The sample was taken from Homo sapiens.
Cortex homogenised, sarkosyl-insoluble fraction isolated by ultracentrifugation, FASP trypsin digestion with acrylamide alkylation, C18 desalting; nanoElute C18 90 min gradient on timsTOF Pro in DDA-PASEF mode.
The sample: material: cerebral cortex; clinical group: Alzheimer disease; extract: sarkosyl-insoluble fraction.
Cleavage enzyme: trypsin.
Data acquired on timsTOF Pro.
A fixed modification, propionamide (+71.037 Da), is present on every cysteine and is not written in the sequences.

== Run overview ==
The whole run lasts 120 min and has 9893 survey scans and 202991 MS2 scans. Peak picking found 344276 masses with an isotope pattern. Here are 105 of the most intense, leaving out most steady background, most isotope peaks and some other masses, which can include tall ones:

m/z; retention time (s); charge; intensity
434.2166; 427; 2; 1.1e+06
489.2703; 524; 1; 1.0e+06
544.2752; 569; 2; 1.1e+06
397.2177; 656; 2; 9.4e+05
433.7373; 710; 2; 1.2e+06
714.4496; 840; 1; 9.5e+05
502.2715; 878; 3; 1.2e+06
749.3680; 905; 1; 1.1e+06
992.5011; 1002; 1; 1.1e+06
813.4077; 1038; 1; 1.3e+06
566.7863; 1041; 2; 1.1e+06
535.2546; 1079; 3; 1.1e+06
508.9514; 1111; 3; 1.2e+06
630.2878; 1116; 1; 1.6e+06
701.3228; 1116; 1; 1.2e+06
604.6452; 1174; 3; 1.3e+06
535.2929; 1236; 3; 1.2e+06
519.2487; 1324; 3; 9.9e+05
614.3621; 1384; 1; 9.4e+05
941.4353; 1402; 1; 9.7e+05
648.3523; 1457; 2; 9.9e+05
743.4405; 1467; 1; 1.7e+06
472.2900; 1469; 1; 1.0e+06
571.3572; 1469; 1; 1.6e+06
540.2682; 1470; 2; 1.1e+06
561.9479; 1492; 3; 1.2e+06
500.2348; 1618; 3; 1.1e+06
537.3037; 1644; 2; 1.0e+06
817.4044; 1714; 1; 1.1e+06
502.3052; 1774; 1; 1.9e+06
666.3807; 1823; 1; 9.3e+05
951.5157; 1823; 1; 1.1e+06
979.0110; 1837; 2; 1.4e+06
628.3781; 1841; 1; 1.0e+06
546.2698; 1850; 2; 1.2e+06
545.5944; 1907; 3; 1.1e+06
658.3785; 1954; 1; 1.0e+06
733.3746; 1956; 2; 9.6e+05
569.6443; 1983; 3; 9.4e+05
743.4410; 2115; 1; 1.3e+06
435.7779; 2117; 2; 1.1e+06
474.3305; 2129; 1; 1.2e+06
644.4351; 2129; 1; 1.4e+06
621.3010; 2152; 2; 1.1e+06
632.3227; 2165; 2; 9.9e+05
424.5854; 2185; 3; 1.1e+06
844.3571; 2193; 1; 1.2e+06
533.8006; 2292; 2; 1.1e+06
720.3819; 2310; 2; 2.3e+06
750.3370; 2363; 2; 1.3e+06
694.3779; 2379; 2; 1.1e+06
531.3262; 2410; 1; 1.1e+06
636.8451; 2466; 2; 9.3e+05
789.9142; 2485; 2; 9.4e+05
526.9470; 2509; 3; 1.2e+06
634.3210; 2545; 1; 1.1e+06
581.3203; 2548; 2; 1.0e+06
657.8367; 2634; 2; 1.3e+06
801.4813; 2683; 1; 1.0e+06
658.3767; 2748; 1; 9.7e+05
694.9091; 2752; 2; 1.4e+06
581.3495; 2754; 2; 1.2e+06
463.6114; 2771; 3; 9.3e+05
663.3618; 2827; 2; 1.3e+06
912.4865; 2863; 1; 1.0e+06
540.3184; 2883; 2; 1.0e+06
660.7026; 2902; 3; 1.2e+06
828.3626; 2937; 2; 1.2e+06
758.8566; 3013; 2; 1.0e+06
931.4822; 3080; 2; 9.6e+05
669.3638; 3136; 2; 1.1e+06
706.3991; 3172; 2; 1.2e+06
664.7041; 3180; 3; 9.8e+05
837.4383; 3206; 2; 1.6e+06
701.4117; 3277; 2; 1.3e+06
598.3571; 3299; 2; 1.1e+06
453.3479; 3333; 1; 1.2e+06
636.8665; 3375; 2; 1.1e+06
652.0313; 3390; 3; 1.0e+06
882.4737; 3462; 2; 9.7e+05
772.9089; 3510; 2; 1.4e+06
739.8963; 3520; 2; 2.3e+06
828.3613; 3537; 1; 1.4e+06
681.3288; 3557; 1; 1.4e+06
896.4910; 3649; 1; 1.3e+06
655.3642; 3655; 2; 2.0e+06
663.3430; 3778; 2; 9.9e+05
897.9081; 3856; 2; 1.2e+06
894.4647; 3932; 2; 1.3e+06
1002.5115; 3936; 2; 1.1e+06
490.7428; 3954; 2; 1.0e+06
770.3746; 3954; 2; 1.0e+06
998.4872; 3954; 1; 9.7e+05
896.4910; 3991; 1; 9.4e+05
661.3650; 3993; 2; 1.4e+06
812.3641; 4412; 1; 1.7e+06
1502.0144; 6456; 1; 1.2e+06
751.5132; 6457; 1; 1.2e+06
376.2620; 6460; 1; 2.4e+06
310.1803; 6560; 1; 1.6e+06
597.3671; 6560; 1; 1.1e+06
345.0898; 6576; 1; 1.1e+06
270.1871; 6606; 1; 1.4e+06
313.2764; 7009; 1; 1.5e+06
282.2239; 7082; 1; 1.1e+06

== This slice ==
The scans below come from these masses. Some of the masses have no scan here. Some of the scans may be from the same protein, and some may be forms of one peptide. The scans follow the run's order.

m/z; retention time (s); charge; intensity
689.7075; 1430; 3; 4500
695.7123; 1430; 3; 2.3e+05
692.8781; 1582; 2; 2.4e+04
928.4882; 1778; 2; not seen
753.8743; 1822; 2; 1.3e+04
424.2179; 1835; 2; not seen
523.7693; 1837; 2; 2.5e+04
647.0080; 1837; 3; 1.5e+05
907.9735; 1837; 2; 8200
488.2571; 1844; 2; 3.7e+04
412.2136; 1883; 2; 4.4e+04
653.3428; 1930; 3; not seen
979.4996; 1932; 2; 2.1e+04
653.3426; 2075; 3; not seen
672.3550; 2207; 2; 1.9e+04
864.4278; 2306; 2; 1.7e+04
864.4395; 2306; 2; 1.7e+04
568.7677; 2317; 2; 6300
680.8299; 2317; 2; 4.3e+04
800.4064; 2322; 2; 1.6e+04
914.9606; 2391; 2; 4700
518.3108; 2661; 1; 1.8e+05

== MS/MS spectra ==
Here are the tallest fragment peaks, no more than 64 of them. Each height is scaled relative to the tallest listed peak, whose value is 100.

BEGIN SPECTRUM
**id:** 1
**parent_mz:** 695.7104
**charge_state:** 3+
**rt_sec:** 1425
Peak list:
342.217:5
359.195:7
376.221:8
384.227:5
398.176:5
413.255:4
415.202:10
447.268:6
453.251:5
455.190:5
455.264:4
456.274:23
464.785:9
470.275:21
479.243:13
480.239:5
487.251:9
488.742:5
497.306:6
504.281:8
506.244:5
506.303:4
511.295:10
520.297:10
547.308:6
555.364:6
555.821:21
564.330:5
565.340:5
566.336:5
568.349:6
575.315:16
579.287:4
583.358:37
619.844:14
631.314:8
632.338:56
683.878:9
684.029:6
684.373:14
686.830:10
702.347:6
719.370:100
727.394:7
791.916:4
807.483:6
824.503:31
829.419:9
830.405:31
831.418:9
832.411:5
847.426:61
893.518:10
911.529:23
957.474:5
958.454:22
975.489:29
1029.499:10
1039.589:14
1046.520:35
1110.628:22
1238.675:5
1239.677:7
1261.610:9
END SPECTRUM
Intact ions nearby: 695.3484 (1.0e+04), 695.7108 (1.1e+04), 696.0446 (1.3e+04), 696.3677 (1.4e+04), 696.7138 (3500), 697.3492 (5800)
Best candidate: KAAAQLLQSQAQQSGAQQTK
Probability correct: 0.99
From: Septin-11 (SEPTIN11, Q9NVA2)
Explained peaks: 719.37 is y7, 847.43 is y8, 632.34 is y6, 583.36 is b6, 1046.52 is y10, 824.50 is b8, 830.41 is y8-NH3, 975.49 is y9, 456.27 is b9 2+, 911.53 is b9, 1110.63 is b11, 958.45 is y9-NH3, 470.28 is b5, 555.82 is b11 2+, 575.32 is y5, 1039.59 is b10, 619.84 is b12 2+, 684.37 is b13 2+ isotope, 479.24 is y9-H2O 2+, 1029.50 is y10-NH3, 511.30 is b10-H2O 2+, 893.52 is b9-H2O, 520.30 is b10 2+, 686.83 is y13-NH3 2+, 683.88 is b13 2+, 1261.61 is y12, 829.42 is y8-H2O, 487.25 is y4-NH3, 504.28 is y4, 376.22 is y3, 631.31 is y12 2+, 1239.68 is b12 isotope, 359.20 is y3-NH3, 727.39 is b14 2+, 547.31 is b11-NH3 2+, 447.27 is b9-H2O 2+, 702.35 is y7-NH3, 807.48 is b8-NH3, 555.36 is a6, 1238.68 is b12, 565.34 is b6-H2O, 384.23 is internal-AAQL, 957.47 is y9-H2O, 342.22 is b4, 453.25 is b5-NH3, 566.34 is b6-NH3, 579.29 is y11-NH3 2+

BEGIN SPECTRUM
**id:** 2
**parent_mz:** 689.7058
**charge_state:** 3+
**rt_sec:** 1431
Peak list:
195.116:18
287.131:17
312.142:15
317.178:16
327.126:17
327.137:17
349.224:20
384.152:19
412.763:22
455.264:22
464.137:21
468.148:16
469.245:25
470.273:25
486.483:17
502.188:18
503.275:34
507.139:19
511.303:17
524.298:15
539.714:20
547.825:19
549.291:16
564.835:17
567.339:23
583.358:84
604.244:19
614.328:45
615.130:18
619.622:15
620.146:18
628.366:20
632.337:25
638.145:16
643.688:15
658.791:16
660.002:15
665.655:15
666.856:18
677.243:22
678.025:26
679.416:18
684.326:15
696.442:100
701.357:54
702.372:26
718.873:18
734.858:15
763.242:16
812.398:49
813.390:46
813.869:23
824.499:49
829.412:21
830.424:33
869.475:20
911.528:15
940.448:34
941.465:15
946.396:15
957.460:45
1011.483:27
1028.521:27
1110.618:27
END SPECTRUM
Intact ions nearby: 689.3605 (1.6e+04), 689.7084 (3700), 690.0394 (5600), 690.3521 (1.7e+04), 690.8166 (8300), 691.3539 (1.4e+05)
Relative to scan 1, this peptide measures about 18.01 Da lighter. Shared peaks include scan 1's b5, b6, b8, b9 and b11. Moved by the same mass: scan 1's y6 to 614.33, y7 to 701.36, y8 to 829.41, y9 to 957.46, y10 to 1028.52.
Best candidate: KAAAQLLQSQAQQSGAQQT[Dehydrated]K
Probability correct: 0.75
Alternatives: KAAAQLLQSQAQQS[Dehydrated]GAQQTK (prob. 0.10)
The fragments leave the site open.
From: Septin-11 (SEPTIN11, Q9NVA2)
Explained peaks, assuming the first: 696.44 is b7, 583.36 is b6, 701.36 is y7, 812.40 is y8-NH3, 824.50 is b8, 957.46 is y9, 614.33 is y6, 940.45 is y9-NH3, 1028.52 is y10, 1011.48 is y10-NH3, 1110.62 is b11, 470.27 is b5, 469.25 is y4-NH3, 829.41 is y8, 718.87 is b14-NH3 2+, 679.42 is b7-NH3, 911.53 is b9, 684.33 is y7-NH3

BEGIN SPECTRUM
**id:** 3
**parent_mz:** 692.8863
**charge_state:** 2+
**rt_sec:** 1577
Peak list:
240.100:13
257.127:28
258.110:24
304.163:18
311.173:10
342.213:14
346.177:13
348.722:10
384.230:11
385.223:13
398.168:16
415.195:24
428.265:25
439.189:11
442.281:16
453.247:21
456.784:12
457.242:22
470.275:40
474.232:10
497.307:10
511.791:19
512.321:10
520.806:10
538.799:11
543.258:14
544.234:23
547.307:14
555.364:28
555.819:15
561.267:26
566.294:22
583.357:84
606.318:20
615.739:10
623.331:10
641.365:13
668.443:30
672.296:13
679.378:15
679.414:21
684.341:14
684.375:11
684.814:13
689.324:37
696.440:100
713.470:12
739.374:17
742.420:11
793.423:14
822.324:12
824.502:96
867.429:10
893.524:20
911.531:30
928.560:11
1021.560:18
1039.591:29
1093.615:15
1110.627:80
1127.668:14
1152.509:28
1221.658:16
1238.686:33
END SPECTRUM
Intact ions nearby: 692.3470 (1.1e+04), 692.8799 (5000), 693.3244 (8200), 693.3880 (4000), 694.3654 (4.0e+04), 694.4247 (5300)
Against scan 1, the neutral mass is about 700.35 Da lighter. The peaks in common include scan 1's b5, b6, b8, b9, b10, b11, b11 2+ and b12. Shifted by that mass: that scan's y10 to 346.18 (y3 here), y12 to 561.27 (y5 here).
Best candidate: KAAAQLLQSQAQQ
Probability correct: 0.99
From: Septin-11 (SEPTIN11, Q9NVA2)
Explained peaks: 696.44 is b7, 824.50 is b8, 583.36 is b6, 1110.63 is b11, 470.28 is b5, 689.32 is y6, 1238.69 is b12, 668.44 is a7, 911.53 is b9, 1039.59 is b10, 257.13 is y2-H2O, 555.36 is a6, 561.27 is y5, 415.20 is internal-QSQA, 258.11 is y2-NH3, 544.23 is y5-NH3, 457.24 is internal-LQSQ, 453.25 is b5-NH3, 679.41 is b7-NH3, 893.52 is b9-H2O, 511.79 is b10-NH3 2+, 442.28 is a5, 1221.66 is b12-NH3, 555.82 is b11 2+, 1093.62 is b11-NH3, 342.21 is b4, 543.26 is y5-H2O, 547.31 is b11-NH3 2+, 672.30 is y6-NH3, 346.18 is y3, 684.38 is prec-NH3 2+, 348.72 is b7 2+, 474.23 is y4

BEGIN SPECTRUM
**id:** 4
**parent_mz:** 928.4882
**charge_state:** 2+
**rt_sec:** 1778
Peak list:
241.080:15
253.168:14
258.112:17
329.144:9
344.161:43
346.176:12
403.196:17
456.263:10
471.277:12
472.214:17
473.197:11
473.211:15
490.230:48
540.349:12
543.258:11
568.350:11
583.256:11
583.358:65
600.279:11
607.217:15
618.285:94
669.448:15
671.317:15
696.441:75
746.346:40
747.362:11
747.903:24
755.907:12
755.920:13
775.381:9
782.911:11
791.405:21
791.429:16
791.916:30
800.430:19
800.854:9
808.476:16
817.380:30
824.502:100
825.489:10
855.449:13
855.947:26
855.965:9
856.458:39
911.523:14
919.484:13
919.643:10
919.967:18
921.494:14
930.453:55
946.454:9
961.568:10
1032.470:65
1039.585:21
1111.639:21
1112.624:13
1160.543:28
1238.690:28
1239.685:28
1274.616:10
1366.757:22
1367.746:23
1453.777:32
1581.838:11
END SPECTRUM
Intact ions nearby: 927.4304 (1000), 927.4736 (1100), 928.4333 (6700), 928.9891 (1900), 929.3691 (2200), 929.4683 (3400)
Against scan 1, the neutral mass is about 229.15 Da lighter. Recurring here: that scan's b6, b8, b9, b9 2+, b10 and b12. Shifted by that mass: that scan's y5 to 346.18 (y3 here), y6 to 403.20 (y4 here), y7 to 490.23 (y5 here), y8 to 618.29 (y6 here), y9 to 746.35 (y7 here).
Best candidate: KAAAQLLQSQAQQSGAQQ
Probability correct: 0.99
From: Septin-11 (SEPTIN11, Q9NVA2)
Explained peaks: 824.50 is b8, 618.29 is y6, 696.44 is b7, 1032.47 is y10, 583.36 is b6, 490.23 is y5, 344.16 is internal-QSQ, 746.35 is y7, 1453.78 is b14, 817.38 is y8, 1239.69 is b12 isotope, 1160.54 is y11, 1238.69 is b12, 855.95 is b17 2+ isotope, 1366.76 is b13, 1039.59 is b10, 919.97 is prec-NH3 2+, 258.11 is y2-NH3, 403.20 is y4, 472.21 is y5-H2O, 791.43 is b16 2+, 253.17 is b3-H2O, 911.52 is b9, 855.45 is b17 2+, 919.48 is prec-H2O 2+, 346.18 is y3, 755.91 is b15 2+, 473.20 is y5-NH3, 1581.84 is b16, 782.91 is b16-NH3 2+, 600.28 is y6-H2O, 456.26 is b9 2+, 329.14 is y3-NH3

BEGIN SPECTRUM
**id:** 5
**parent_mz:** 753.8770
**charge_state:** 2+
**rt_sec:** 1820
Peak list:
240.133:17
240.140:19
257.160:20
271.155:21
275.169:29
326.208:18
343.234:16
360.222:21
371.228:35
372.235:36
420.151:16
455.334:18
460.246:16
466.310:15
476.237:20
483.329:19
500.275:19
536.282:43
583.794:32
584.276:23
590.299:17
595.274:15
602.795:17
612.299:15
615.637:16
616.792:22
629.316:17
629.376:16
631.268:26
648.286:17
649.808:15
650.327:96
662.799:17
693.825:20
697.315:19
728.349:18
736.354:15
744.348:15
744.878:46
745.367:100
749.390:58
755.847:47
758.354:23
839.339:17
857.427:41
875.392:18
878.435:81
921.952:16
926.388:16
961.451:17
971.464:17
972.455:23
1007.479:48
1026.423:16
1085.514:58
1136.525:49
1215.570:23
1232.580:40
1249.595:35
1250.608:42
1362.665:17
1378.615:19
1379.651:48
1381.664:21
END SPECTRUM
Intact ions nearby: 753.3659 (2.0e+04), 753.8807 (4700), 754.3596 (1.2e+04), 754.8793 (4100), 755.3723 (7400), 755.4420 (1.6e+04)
Best candidate: KELEEEVNNFQK
Probability correct: 0.99
From: Septin-11 (SEPTIN11, Q9NVA2)
Explained peaks: 745.37 is prec-NH3 2+, 650.33 is y5, 878.44 is y7, 1085.51 is b9, 749.39 is y6, 1136.53 is y9, 1007.48 is y8, 744.88 is prec-H2O 2+, 536.28 is y4, 1250.61 is y10 isotope, 857.43 is b7, 1232.58 is b10, 1249.60 is y10, 371.23 is b3, 275.17 is y2, 758.35 is b6, 1215.57 is b10-NH3, 616.79 is b10 2+, 257.16 is y2-H2O, 500.28 is b4, 240.13 is b2-H2O, 629.32 is b5, 971.46 is b8, 343.23 is a3, 612.30 is b5-NH3

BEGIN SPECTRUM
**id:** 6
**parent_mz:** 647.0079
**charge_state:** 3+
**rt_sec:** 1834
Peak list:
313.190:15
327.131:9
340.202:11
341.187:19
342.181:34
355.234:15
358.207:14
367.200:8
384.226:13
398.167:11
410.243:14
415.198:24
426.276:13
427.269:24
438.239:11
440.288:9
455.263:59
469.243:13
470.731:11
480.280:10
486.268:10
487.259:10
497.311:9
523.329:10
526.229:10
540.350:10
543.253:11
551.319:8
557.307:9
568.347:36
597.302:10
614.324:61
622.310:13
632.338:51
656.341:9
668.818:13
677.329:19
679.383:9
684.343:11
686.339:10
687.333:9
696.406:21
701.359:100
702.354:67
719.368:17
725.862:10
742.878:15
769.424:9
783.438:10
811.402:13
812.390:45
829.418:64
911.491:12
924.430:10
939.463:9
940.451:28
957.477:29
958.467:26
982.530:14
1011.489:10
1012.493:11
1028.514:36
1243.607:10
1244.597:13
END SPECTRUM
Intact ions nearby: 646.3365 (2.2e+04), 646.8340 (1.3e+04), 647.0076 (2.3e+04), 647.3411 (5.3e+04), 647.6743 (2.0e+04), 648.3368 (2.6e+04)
Best candidate: none found

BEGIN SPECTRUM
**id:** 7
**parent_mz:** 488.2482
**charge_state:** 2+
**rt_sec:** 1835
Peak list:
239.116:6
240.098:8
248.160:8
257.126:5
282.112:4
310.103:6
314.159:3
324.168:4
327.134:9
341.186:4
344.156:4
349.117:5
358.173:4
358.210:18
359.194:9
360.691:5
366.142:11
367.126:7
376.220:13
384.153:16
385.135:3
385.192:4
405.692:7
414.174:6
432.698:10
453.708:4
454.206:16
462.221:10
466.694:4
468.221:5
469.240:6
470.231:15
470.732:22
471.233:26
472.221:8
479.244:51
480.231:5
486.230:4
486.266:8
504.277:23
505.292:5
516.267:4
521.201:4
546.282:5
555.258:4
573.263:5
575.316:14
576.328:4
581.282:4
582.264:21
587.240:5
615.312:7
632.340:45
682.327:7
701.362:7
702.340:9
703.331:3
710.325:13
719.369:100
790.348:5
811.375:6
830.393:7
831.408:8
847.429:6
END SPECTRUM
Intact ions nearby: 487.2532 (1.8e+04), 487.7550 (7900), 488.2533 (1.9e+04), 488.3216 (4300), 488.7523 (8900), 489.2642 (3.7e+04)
Against scan 1, the neutral mass is about 1109.63 Da lighter. The peaks in common include scan 1's y3, y4, y5, y6, y7 and y8.
Best candidate: QQSGAQQTK
Probability correct: 0.99
From: Septin-11 (SEPTIN11, Q9NVA2)
Explained peaks: 719.37 is y7, 479.24 is prec-H2O 2+, 632.34 is y6, 504.28 is y4, 582.26 is b6-H2O, 358.21 is y3-H2O, 384.15 is b4-NH3, 454.21 is b5-H2O, 575.32 is y5, 376.22 is y3, 710.33 is b7-H2O, 702.34 is y7-NH3, 359.19 is y3-NH3, 327.13 is b3-NH3, 486.27 is y4-H2O, 240.10 is b2-NH3, 248.16 is y2, 472.22 is b5, 701.36 is y7-H2O, 615.31 is y6-NH3, 830.39 is y8-NH3, 847.43 is y8, 811.38 is b8-H2O, 239.12 is b2-H2O, 257.13 is b2, 344.16 is b3, 358.17 is internal-QQT

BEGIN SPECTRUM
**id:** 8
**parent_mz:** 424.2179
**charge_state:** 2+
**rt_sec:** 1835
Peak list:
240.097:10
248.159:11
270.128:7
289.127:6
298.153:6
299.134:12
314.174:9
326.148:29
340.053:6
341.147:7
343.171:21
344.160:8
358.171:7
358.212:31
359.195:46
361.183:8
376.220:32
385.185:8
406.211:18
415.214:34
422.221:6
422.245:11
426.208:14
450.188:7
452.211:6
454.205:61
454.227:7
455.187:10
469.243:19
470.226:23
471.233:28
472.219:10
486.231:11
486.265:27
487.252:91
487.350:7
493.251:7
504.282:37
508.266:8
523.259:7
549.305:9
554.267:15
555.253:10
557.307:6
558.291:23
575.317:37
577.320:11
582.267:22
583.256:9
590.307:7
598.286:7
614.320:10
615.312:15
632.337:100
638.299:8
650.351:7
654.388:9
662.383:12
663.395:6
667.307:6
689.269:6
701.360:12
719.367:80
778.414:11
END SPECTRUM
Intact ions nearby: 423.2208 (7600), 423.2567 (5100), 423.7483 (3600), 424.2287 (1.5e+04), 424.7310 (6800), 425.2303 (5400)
Compared with scan 7, this peptide measures about 128.06 Da lighter. Shared peaks include that scan's y2, y3, y4, y5, y6 and y7. Moved by the same mass: scan 7's b5 to 344.16 (b4 here).
Best candidate: QSGAQQTK
Probability correct: 0.99
From: Septin-11 (SEPTIN11, Q9NVA2)
Explained peaks: 632.34 is y6, 487.25 is y4-NH3, 719.37 is y7, 454.21 is b5-H2O, 359.20 is y3-NH3, 504.28 is y4, 575.32 is y5, 415.21 is prec-H2O 2+, 376.22 is y3, 358.21 is y3-H2O, 326.15 is b4-H2O, 486.27 is y4-H2O, 558.29 is y5-NH3, 582.27 is b6-H2O, 615.31 is y6-NH3, 701.36 is y7-H2O, 248.16 is y2, 455.19 is b5-NH3, 472.22 is b5, 614.32 is y6-H2O, 583.26 is b6-NH3, 344.16 is b4, 385.19 is internal-GAQQ, 358.17 is internal-QQT, 557.31 is y5-H2O

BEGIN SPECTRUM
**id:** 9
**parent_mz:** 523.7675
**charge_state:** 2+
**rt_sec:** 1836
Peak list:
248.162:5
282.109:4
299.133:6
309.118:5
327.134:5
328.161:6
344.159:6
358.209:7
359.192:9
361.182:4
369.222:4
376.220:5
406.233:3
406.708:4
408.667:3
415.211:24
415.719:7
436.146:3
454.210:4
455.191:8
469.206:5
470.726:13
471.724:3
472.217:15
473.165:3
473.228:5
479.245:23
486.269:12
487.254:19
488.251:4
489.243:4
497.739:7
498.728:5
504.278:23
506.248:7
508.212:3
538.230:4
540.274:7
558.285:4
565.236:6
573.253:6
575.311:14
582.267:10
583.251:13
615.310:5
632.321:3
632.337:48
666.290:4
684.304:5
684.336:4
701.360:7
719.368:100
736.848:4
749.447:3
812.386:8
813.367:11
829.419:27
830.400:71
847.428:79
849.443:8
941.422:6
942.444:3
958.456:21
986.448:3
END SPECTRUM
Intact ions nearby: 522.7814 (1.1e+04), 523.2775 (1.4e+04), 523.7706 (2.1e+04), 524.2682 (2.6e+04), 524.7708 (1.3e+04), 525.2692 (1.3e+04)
Relative to scan 7, this peptide measures about 71.04 Da heavier. The peaks in common include scan 7's y2, y3, y4, y5, y6, y7 and y8. Shifted by that mass: that scan's b2 to 328.16 (b3 here).
Best candidate: AQQSGAQQTK
Probability correct: 0.99
From: Septin-11 (SEPTIN11, Q9NVA2)
Explained peaks: 719.37 is y7, 847.43 is y8, 830.40 is y8-NH3, 632.34 is y6, 829.42 is y8-H2O, 415.21 is y8-H2O 2+, 479.25 is y9-H2O 2+, 504.28 is y4, 958.46 is y9-NH3, 487.25 is y4-NH3, 472.22 is b5, 575.31 is y5, 486.27 is y4-H2O, 359.19 is y3-NH3, 455.19 is b5-NH3, 358.21 is y3-H2O, 701.36 is y7-H2O, 328.16 is b3, 344.16 is internal-QQS, 615.31 is y6-NH3, 376.22 is y3, 248.16 is y2, 454.21 is b5-H2O, 488.25 is y9 2+, 558.29 is y5-NH3

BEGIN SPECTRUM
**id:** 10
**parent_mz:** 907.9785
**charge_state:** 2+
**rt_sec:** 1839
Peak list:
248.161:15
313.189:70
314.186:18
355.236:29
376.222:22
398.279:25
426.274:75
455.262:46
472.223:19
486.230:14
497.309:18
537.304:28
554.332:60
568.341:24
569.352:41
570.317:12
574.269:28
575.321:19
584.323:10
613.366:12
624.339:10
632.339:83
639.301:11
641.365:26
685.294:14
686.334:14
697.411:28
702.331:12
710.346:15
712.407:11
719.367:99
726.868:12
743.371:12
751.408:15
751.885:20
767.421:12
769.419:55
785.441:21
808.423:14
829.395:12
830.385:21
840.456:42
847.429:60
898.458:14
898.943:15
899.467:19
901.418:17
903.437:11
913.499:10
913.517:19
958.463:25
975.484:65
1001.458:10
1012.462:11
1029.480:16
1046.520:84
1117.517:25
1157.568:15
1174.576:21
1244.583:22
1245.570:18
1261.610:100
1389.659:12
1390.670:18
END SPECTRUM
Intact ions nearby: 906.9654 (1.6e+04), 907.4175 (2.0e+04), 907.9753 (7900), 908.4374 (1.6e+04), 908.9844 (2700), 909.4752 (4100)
Against scan 1, the neutral mass is about 270.17 Da lighter. The peaks in common include that scan's y3, y5, y6, y7, y8, y9, y10 and y12. Moved by the same mass: that scan's b6 to 313.19 (b3 here), b8 to 554.33 (b5 here), b9 to 641.37 (b6 here), b10 to 769.42 (b7 here), b11 to 840.46 (b8 here).
Best candidate: AQLLQSQAQQSGAQQTK
Probability correct: 0.99
From: Septin-11 (SEPTIN11, Q9NVA2)
Explained peaks: 1261.61 is y12, 719.37 is y7, 1046.52 is y10, 632.34 is y6, 426.27 is b4, 313.19 is b3, 975.48 is y9, 847.43 is y8, 554.33 is b5, 769.42 is b7, 840.46 is b8, 355.24 is internal-QLL, 537.30 is b5-NH3, 641.37 is b6, 958.46 is y9-NH3, 398.28 is a4, 376.22 is y3, 1244.58 is y12-NH3, 1174.58 is y11, 830.39 is y8-NH3, 751.89 is y14 2+, 575.32 is y5, 899.47 is prec-NH3 2+, 1390.67 is y13 isotope, 1029.48 is y10-NH3, 248.16 is y2, 1157.57 is y11-NH3, 751.41 is b7-H2O, 808.42 is y15 2+, 686.33 is y13-H2O 2+, 613.37 is a6, 702.33 is y7-NH3, 743.37 is y14-NH3 2+, 1389.66 is y13, 624.34 is b6-NH3

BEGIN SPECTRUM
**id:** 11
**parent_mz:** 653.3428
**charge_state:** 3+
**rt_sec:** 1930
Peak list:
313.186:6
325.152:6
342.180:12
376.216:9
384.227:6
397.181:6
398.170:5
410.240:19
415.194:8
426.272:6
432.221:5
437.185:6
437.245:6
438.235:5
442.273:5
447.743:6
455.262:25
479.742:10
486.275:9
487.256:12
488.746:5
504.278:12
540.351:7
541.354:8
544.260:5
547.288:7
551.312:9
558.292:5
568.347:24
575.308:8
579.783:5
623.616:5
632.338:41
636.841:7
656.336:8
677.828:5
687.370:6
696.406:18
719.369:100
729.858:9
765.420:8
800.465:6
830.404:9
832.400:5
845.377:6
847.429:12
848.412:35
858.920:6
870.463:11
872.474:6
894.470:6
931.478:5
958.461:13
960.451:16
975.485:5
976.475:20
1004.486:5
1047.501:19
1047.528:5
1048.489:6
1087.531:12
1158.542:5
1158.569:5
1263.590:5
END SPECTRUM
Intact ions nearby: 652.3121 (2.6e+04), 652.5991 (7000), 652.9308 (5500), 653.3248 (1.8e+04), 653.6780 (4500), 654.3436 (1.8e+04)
Against scan 1, the neutral mass is about 127.10 Da lighter. The peaks in common include scan 1's y3, y4, y5, y6 and y7.
Best candidate: AAAQLLQSQAQQ[Deamidated]SGAQQTK
Probability correct: 0.70
Alternatives: AAAQLLQSQAQ[Deamidated]QSGAQQTK (prob. 0.25)
The fragments leave the site open.
From: Septin-11 (SEPTIN11, Q9NVA2)
Explained peaks, assuming the first: 719.37 is y7, 632.34 is y6, 848.41 is y8, 455.26 is b5, 568.35 is b6, 976.48 is y9, 1047.50 is y10, 696.41 is b7, 958.46 is y9-H2O, 342.18 is b4, 487.26 is y4-NH3, 504.28 is y4, 479.74 is y9-H2O 2+, 551.31 is b6-NH3, 830.40 is y8-H2O, 486.28 is y4-H2O, 376.22 is y3, 575.31 is y5, 765.42 is b8-H2O, 415.19 is internal-QSQA, 540.35 is a6, 894.47 is b9-NH3, 313.19 is internal-AQL, 426.27 is internal-AQLL, 437.25 is b5-H2O, 384.23 is internal-AAQL, 325.15 is b4-NH3, 438.24 is b5-NH3, 558.29 is y5-NH3, 1158.54 is y11-NH3, 488.75 is y9 2+, 579.78 is y11-NH3 2+

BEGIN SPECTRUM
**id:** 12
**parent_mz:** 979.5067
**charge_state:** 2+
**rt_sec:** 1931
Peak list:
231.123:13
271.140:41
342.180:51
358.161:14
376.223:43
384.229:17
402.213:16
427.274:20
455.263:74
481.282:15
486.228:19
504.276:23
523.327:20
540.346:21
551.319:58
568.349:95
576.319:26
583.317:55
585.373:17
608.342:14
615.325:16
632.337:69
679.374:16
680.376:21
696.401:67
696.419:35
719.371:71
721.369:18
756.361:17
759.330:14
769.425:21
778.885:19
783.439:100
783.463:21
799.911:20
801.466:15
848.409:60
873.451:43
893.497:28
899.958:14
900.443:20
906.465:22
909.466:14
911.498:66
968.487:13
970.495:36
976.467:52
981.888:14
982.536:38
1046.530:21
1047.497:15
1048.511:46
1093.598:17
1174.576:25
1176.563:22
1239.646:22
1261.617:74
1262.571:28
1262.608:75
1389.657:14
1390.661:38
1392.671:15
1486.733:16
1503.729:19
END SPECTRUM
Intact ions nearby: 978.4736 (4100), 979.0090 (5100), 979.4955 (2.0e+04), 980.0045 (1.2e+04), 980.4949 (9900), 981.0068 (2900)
Relative to scan 1, this peptide measures about 127.11 Da lighter. Shared peaks include scan 1's y3, y4, y6 and y7.
Best candidate: AAAQLLQSQAQQ[Deamidated]SGAQQTK
Probability correct: 0.95
From: Septin-11 (SEPTIN11, Q9NVA2)
Explained peaks: 783.44 is b8, 568.35 is b6, 1262.61 is y12, 455.26 is b5, 719.37 is y7, 632.34 is y6, 696.40 is b7, 911.50 is b9, 848.41 is y8, 551.32 is b6-NH3, 976.47 is y9, 342.18 is b4, 376.22 is y3, 271.14 is internal-AAQ, 1390.66 is y13, 982.54 is b10, 970.50 is prec-H2O 2+, 893.50 is b9-H2O, 504.28 is y4, 1239.65 is b12, 799.91 is y15-H2O 2+, 1503.73 is y14, 1486.73 is y14-NH3, 679.37 is b7-NH3, 1047.50 is y10, 899.96 is y17-NH3 2+

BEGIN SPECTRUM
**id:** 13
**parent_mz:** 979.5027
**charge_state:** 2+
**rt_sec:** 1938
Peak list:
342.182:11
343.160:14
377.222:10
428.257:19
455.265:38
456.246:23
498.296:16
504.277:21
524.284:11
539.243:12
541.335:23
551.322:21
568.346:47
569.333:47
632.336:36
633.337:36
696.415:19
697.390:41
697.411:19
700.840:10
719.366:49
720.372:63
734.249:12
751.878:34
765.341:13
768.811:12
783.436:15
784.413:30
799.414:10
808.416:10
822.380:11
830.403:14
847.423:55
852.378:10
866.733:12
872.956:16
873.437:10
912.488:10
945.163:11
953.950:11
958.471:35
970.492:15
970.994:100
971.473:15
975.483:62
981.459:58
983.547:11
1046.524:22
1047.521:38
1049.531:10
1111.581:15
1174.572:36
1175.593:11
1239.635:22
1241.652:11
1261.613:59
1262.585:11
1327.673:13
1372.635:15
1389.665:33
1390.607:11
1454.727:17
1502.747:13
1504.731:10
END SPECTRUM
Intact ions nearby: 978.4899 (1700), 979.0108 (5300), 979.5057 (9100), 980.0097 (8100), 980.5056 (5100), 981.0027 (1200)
Same precursor as scan 12 and at about the same time. A modification may sit on another residue here, which would move the fragments between the two sites. The peaks in common include scan 12's b12, y4, y6 and y7.
Best candidate: AAAQ[Deamidated]LLQSQAQQSGAQQTK
Probability correct: 0.98
From: Septin-11 (SEPTIN11, Q9NVA2)
Explained peaks: 970.99 is prec-NH3 2+, 975.48 is y9, 1261.61 is y12, 847.42 is y8, 719.37 is y7, 569.33 is b6, 697.39 is b7, 1174.57 is y11, 632.34 is y6, 958.47 is y9-NH3, 751.88 is y14 2+, 1389.67 is y13, 784.41 is b8, 456.25 is b5, 541.34 is a6, 1046.52 is y10, 1239.64 is b12, 504.28 is y4, 551.32 is b6-H2O, 1454.73 is b15, 872.96 is y16 2+, 1372.64 is y13-NH3, 1111.58 is b11, 970.49 is prec-H2O 2+, 343.16 is b4, 830.40 is y8-NH3, 1502.75 is y14, 799.41 is y15-H2O 2+, 912.49 is b9, 808.42 is y15 2+

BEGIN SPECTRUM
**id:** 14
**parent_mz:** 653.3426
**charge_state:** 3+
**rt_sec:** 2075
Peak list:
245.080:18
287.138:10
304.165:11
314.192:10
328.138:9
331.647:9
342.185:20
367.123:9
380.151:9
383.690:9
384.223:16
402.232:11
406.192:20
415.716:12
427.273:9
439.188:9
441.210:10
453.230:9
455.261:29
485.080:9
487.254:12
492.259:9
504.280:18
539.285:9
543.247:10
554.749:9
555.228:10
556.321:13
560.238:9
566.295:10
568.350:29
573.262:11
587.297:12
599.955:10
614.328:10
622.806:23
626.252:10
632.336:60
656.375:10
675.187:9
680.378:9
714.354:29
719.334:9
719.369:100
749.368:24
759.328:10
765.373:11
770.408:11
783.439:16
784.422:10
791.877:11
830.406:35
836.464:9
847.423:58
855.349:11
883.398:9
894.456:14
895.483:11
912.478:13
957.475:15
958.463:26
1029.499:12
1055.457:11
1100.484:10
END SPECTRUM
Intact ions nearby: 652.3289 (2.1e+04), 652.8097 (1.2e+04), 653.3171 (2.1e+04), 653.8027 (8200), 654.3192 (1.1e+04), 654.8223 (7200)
Best candidate: AAAQLLQ[Deamidated]SQAQQSGAQQTK
Probability correct: 0.45
Alternatives: AAAQLLQSQ[Deamidated]AQQSGAQQTK (prob. 0.35); AAAQLLQSQAQQSGAQQTK as its M+1 isotope (prob. 0.10)
From: Septin-11 (SEPTIN11, Q9NVA2)
Explained peaks, assuming the first: 719.37 is y7, 632.34 is y6, 847.42 is y8, 830.41 is y8-NH3, 455.26 is b5, 568.35 is b6, 958.46 is y9-NH3, 504.28 is y4, 384.22 is internal-AAQL, 957.48 is y9-H2O, 912.48 is b9, 487.25 is y4-NH3, 1029.50 is y10-NH3, 287.14 is internal-SQA, 784.42 is b8, 614.33 is y6-H2O

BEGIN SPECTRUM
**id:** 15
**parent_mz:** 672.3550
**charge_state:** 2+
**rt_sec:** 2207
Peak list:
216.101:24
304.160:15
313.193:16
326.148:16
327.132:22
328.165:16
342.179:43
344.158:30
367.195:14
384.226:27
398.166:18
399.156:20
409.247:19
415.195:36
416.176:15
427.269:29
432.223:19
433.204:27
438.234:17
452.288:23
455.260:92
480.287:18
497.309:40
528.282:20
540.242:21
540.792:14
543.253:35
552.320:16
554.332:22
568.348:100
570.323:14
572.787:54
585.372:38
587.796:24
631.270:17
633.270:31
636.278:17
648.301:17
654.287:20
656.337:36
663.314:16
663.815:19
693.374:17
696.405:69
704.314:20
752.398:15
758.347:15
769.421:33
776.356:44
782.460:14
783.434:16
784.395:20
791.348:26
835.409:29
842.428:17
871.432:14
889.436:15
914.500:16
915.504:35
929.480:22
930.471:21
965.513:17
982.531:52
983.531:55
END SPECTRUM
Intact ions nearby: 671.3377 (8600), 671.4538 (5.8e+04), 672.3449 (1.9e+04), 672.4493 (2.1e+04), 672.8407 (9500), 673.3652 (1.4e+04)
Relative to scan 12, the neutral mass is about 614.30 Da lighter. Shared peaks include that scan's b4, b5, b6, b7, b8 and b10. Moved by the same mass: that scan's y10 to 433.20 (y4 here), y12 to 648.30 (y6 here), y13 to 776.36 (y7 here), y14 to 889.44 (y8 here).
Best candidate: AAAQLLQSQAQQS
Probability correct: 0.99
From: Septin-11 (SEPTIN11, Q9NVA2)
Explained peaks: 568.35 is b6, 455.26 is b5, 696.41 is b7, 983.53 is b10 isotope, 982.53 is b10, 776.36 is y7, 342.18 is b4, 415.20 is y4-H2O, 543.25 is y5-H2O, 344.16 is y3-H2O, 427.27 is a5, 384.23 is internal-AAQL, 433.20 is y4, 216.10 is y2-H2O, 631.27 is y6-NH3, 648.30 is y6, 965.51 is b10-NH3, 438.23 is b5-NH3, 783.43 is b8, 416.18 is y4-NH3, 889.44 is y8, 758.35 is y7-H2O, 871.43 is y8-H2O

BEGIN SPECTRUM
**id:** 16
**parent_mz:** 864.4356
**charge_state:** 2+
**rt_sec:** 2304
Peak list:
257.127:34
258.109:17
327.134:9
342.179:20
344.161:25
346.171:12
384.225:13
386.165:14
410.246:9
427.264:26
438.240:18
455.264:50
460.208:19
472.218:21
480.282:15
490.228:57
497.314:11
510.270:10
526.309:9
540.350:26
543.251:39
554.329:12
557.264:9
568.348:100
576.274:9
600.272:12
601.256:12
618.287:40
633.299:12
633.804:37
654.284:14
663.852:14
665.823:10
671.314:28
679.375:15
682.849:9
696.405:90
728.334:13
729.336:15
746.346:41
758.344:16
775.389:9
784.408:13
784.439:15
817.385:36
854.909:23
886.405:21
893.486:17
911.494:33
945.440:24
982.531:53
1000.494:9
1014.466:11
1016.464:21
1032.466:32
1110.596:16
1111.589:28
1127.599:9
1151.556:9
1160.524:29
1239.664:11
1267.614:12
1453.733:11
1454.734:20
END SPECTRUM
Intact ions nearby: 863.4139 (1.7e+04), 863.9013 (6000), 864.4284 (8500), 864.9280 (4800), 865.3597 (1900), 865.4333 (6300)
Compared with scan 4, the neutral mass is about 128.11 Da lighter. The peaks in common include scan 4's y3, y5, y6, y7, y8, y10 and y11. Shifted by that mass: that scan's b6 to 455.26 (b5 here), b7 to 568.35 (b6 here), b8 to 696.41 (b7 here), b10 to 911.49 (b9 here), b12 to 1110.60 (b11 here).
Best candidate: AAAQLLQSQAQQSGAQQ
Probability correct: 0.99
From: Septin-11 (SEPTIN11, Q9NVA2)
Explained peaks: 568.35 is b6, 696.41 is b7, 490.23 is y5, 982.53 is b10, 455.26 is b5, 746.35 is y7, 618.29 is y6, 817.39 is y8, 257.13 is y2-H2O, 911.49 is b9, 1032.47 is y10, 1160.52 is y11, 540.35 is a6, 945.44 is y9, 472.22 is y5-H2O, 1454.73 is b15 isotope, 342.18 is b4, 438.24 is b5-NH3, 258.11 is y2-NH3, 893.49 is b9-H2O, 1110.60 is b11, 679.38 is b7-NH3, 386.17 is y4-NH3, 384.23 is internal-AAQL, 728.33 is y7-H2O, 600.27 is y6-H2O, 601.26 is y6-NH3, 346.17 is y3, 1453.73 is b15, 1014.47 is y10-H2O

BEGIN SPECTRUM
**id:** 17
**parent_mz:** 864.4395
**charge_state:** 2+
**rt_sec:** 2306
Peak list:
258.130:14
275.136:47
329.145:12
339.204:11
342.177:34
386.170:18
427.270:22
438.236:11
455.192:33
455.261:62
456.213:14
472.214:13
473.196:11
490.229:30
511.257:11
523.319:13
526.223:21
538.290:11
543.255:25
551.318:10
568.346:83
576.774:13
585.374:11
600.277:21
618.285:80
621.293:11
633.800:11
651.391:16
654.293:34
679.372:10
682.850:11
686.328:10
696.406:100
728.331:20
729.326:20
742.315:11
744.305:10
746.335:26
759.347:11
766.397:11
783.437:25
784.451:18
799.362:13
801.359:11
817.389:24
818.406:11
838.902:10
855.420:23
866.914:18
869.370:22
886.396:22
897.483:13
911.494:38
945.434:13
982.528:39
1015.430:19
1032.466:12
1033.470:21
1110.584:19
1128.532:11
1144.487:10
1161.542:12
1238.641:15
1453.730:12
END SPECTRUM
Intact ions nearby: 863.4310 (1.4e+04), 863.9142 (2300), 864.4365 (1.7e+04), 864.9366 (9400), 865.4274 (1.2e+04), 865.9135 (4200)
Same precursor as scan 16 and at about the same time. Shared peaks include scan 16's b11, b15, y5, y6, y7, y8, y9 and y10.
Best candidate: AAAQLLQSQAQQSGAQQ
Probability correct: 0.99
From: Septin-11 (SEPTIN11, Q9NVA2)
Explained peaks: 696.41 is b7, 568.35 is b6, 618.29 is y6, 455.26 is b5, 275.14 is y2, 982.53 is b10, 911.49 is b9, 342.18 is b4, 490.23 is y5, 746.34 is y7, 783.44 is b8, 817.39 is y8, 855.42 is prec-H2O 2+, 600.28 is y6-H2O, 729.33 is y7-NH3, 728.33 is y7-H2O, 1015.43 is y10-NH3, 1110.58 is b11, 386.17 is y4-NH3, 1238.64 is b12, 799.36 is y8-H2O, 945.43 is y9, 472.21 is y5-H2O, 1453.73 is b15, 1032.47 is y10, 329.15 is y3-NH3, 473.20 is y5-NH3, 766.40 is b8-NH3, 438.24 is b5-NH3, 679.37 is b7-NH3, 551.32 is b6-NH3

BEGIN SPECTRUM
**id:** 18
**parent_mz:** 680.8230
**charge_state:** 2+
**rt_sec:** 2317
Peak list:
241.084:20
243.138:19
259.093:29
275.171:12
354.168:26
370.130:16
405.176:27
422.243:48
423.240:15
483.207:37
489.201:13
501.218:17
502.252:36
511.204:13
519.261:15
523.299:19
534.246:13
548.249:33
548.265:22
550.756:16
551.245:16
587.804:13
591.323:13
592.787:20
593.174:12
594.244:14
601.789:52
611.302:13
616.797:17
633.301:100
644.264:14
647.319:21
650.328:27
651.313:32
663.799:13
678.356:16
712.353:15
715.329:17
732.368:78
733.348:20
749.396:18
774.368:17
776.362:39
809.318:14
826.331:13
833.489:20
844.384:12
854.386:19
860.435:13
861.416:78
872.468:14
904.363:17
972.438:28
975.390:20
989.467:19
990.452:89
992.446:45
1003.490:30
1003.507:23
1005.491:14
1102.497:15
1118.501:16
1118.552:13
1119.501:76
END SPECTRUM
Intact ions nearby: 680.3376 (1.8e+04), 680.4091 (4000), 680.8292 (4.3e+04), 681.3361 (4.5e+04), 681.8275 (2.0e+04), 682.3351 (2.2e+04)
Compared with scan 5, this peptide measures about 146.11 Da lighter. The peaks in common include scan 5's y2, y5 and y6.
Best candidate: ELEEE[Dehydrated]VNNFQK
Probability correct: 0.90
From: Septin-11 (SEPTIN11, Q9NVA2)
Explained peaks: 633.30 is y5-NH3, 732.37 is y6-NH3, 422.24 is y3, 483.21 is b4-H2O, 972.44 is y8-NH3, 650.33 is y5, 354.17 is b3-H2O, 243.14 is b2, 989.47 is y8, 749.40 is y6, 501.22 is b4, 551.25 is y9-NH3 2+, 1118.50 is y9, 550.76 is y9-H2O 2+, 519.26 is y4-NH3, 594.24 is b5-H2O, 860.44 is y7, 275.17 is y2

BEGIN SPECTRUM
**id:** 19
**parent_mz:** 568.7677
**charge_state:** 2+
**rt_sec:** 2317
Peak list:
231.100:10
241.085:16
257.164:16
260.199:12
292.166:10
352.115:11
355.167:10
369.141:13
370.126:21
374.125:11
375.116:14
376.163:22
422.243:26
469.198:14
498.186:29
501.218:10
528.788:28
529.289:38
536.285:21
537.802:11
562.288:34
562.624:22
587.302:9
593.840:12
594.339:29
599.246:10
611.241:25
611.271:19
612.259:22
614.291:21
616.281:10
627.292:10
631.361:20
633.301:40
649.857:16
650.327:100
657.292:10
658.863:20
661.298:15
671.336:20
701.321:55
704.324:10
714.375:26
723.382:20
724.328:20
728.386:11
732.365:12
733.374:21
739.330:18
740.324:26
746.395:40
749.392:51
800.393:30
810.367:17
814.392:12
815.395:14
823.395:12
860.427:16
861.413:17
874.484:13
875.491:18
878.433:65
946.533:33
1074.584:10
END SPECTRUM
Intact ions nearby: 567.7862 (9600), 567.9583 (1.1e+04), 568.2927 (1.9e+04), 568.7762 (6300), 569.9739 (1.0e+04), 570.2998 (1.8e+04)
Relative to scan 5, this peptide measures about 370.22 Da lighter. The peaks in common include that scan's y4, y5, y6 and y7.
Best candidate: EEEVNNFQK
Probability correct: 0.99
From: Septin-11 (SEPTIN11, Q9NVA2)
Explained peaks: 650.33 is y5, 878.43 is y7, 749.39 is y6, 633.30 is y5-NH3, 422.24 is y3, 376.16 is internal-NNF, 370.13 is b3-H2O, 536.29 is y4, 861.41 is y7-NH3, 860.43 is y7-H2O, 241.09 is b2-H2O, 469.20 is b4-H2O, 732.37 is y6-NH3, 231.10 is a2

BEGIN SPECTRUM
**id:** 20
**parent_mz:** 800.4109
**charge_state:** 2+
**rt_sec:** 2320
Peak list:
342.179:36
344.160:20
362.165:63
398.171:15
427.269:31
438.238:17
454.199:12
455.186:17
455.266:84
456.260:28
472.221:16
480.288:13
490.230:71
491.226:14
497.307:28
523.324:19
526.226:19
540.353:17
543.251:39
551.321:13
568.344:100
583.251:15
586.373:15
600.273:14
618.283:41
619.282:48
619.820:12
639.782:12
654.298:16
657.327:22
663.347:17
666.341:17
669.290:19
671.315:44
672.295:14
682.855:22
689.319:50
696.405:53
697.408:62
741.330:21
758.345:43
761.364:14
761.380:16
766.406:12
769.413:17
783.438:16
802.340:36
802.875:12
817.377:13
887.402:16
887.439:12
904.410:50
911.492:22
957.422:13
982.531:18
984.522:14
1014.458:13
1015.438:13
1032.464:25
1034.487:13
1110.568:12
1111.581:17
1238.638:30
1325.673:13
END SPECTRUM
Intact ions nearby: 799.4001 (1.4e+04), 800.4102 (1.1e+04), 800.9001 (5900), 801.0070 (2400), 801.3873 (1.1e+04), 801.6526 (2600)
Compared with scan 16, this peptide measures about 128.05 Da lighter. Recurring here: scan 16's b4, b5, b6, b7, b9 and b10. Shifted by that mass: scan 16's b15 to 1325.67 (b13 here), y6 to 490.23 (y5 here), y7 to 618.28 (y6 here), y8 to 689.32 (y7 here), y9 to 817.38 (y8 here).
Best candidate: AAAQLLQSQAQQSGAQ
Probability correct: 0.99
From: Septin-11 (SEPTIN11, Q9NVA2)
Explained peaks: 568.34 is b6, 455.27 is b5, 490.23 is y5, 362.17 is y4, 696.41 is b7, 689.32 is y7, 904.41 is y9, 671.32 is y7-H2O, 618.28 is y6, 342.18 is b4, 427.27 is a5, 1238.64 is b12, 1032.46 is y10, 911.49 is b9, 344.16 is y4-H2O, 982.53 is b10, 438.24 is b5-NH3, 1111.58 is b11 isotope, 887.40 is y9-NH3, 472.22 is y5-H2O, 783.44 is b8, 672.30 is y7-NH3, 600.27 is y6-H2O, 551.32 is b6-NH3, 817.38 is y8, 1015.44 is y10-NH3, 1014.46 is y10-H2O, 1325.67 is b13, 1110.57 is b11, 766.41 is b8-NH3

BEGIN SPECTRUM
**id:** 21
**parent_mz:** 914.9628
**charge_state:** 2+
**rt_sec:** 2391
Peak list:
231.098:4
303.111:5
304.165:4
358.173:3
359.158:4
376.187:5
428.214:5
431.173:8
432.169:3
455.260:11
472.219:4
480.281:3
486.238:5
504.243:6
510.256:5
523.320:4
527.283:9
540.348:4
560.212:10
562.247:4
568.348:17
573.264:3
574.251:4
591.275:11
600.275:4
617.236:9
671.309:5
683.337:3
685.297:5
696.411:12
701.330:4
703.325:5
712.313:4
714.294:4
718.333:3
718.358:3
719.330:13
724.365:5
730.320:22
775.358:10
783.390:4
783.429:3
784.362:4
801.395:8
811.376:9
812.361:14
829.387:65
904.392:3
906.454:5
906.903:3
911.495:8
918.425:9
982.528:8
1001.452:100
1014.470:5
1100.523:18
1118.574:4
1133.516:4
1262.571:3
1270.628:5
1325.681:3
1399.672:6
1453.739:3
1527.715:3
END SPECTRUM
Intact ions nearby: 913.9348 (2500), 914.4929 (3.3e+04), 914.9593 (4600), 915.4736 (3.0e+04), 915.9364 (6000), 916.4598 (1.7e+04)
Compared with scan 17, the neutral mass is about 101.05 Da heavier. Recurring here: scan 17's b5, b6, b7, b8, b9, b10 and b15. Moved by the same mass: that scan's y2 to 376.19 (y3 here), y5 to 591.28 (y6 here), y6 to 719.33 (y7 here), y8 to 918.43 (y9 here), y10 to 1133.52 (y11 here).
Best candidate: AAAQLLQSQAQQSGAQQT
Probability correct: 0.99
From: Septin-11 (SEPTIN11, Q9NVA2)
Explained peaks: 829.39 is y8-H2O, 568.35 is b6, 719.33 is y7, 696.41 is b7, 591.28 is y6, 455.26 is b5, 918.43 is y9, 982.53 is b10, 911.50 is b9, 504.24 is y5, 376.19 is y3, 906.45 is prec-NH3 2+, 486.24 is y5-H2O, 574.25 is y6-NH3, 540.35 is a6, 1133.52 is y11, 701.33 is y7-H2O, 231.10 is y2-NH3, 359.16 is y3-NH3, 783.43 is b8, 1325.68 is b13, 573.26 is y6-H2O, 1453.74 is b15, 358.17 is y3-H2O

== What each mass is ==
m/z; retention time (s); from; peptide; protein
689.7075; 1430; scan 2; KAAAQLLQSQAQQSGAQQT[Dehydrated]K (site uncertain); SEPTIN11
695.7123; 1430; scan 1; KAAAQLLQSQAQQSGAQQTK; SEPTIN11
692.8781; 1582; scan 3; KAAAQLLQSQAQQ; SEPTIN11
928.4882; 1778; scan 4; KAAAQLLQSQAQQSGAQQ; SEPTIN11
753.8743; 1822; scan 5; KELEEEVNNFQK; SEPTIN11
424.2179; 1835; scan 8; QSGAQQTK; SEPTIN11
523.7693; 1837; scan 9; AQQSGAQQTK; SEPTIN11
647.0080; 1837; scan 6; no label; -
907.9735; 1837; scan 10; AQLLQSQAQQSGAQQTK; SEPTIN11
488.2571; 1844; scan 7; QQSGAQQTK; SEPTIN11
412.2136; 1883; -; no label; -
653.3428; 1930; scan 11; AAAQLLQSQAQQ[Deamidated]SGAQQTK (site uncertain); SEPTIN11
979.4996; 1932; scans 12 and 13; AAAQ[Deamidated]LLQSQAQQSGAQQTK; SEPTIN11
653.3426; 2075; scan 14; AAAQLLQ[Deamidated]SQAQQSGAQQTK (modification uncertain); SEPTIN11
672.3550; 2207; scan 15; AAAQLLQSQAQQS; SEPTIN11
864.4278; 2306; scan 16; AAAQLLQSQAQQSGAQQ; SEPTIN11
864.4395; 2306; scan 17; AAAQLLQSQAQQSGAQQ; SEPTIN11
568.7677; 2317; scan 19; EEEVNNFQK; SEPTIN11
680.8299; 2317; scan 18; ELEEE[Dehydrated]VNNFQK; SEPTIN11
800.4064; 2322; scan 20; AAAQLLQSQAQQSGAQ; SEPTIN11
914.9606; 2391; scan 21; AAAQLLQSQAQQSGAQQT; SEPTIN11
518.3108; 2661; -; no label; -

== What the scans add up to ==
- Scans 1, 2, 3, 4, 5, 7, 8, 9, 10, 11, 12, 13, 14, 15, 16, 17, 18, 19, 20 and 21: 15 peptides of Septin-11 (SEPTIN11, Q9NVA2). These scans cover residues 386-397 and 399-418 of its 429 residues.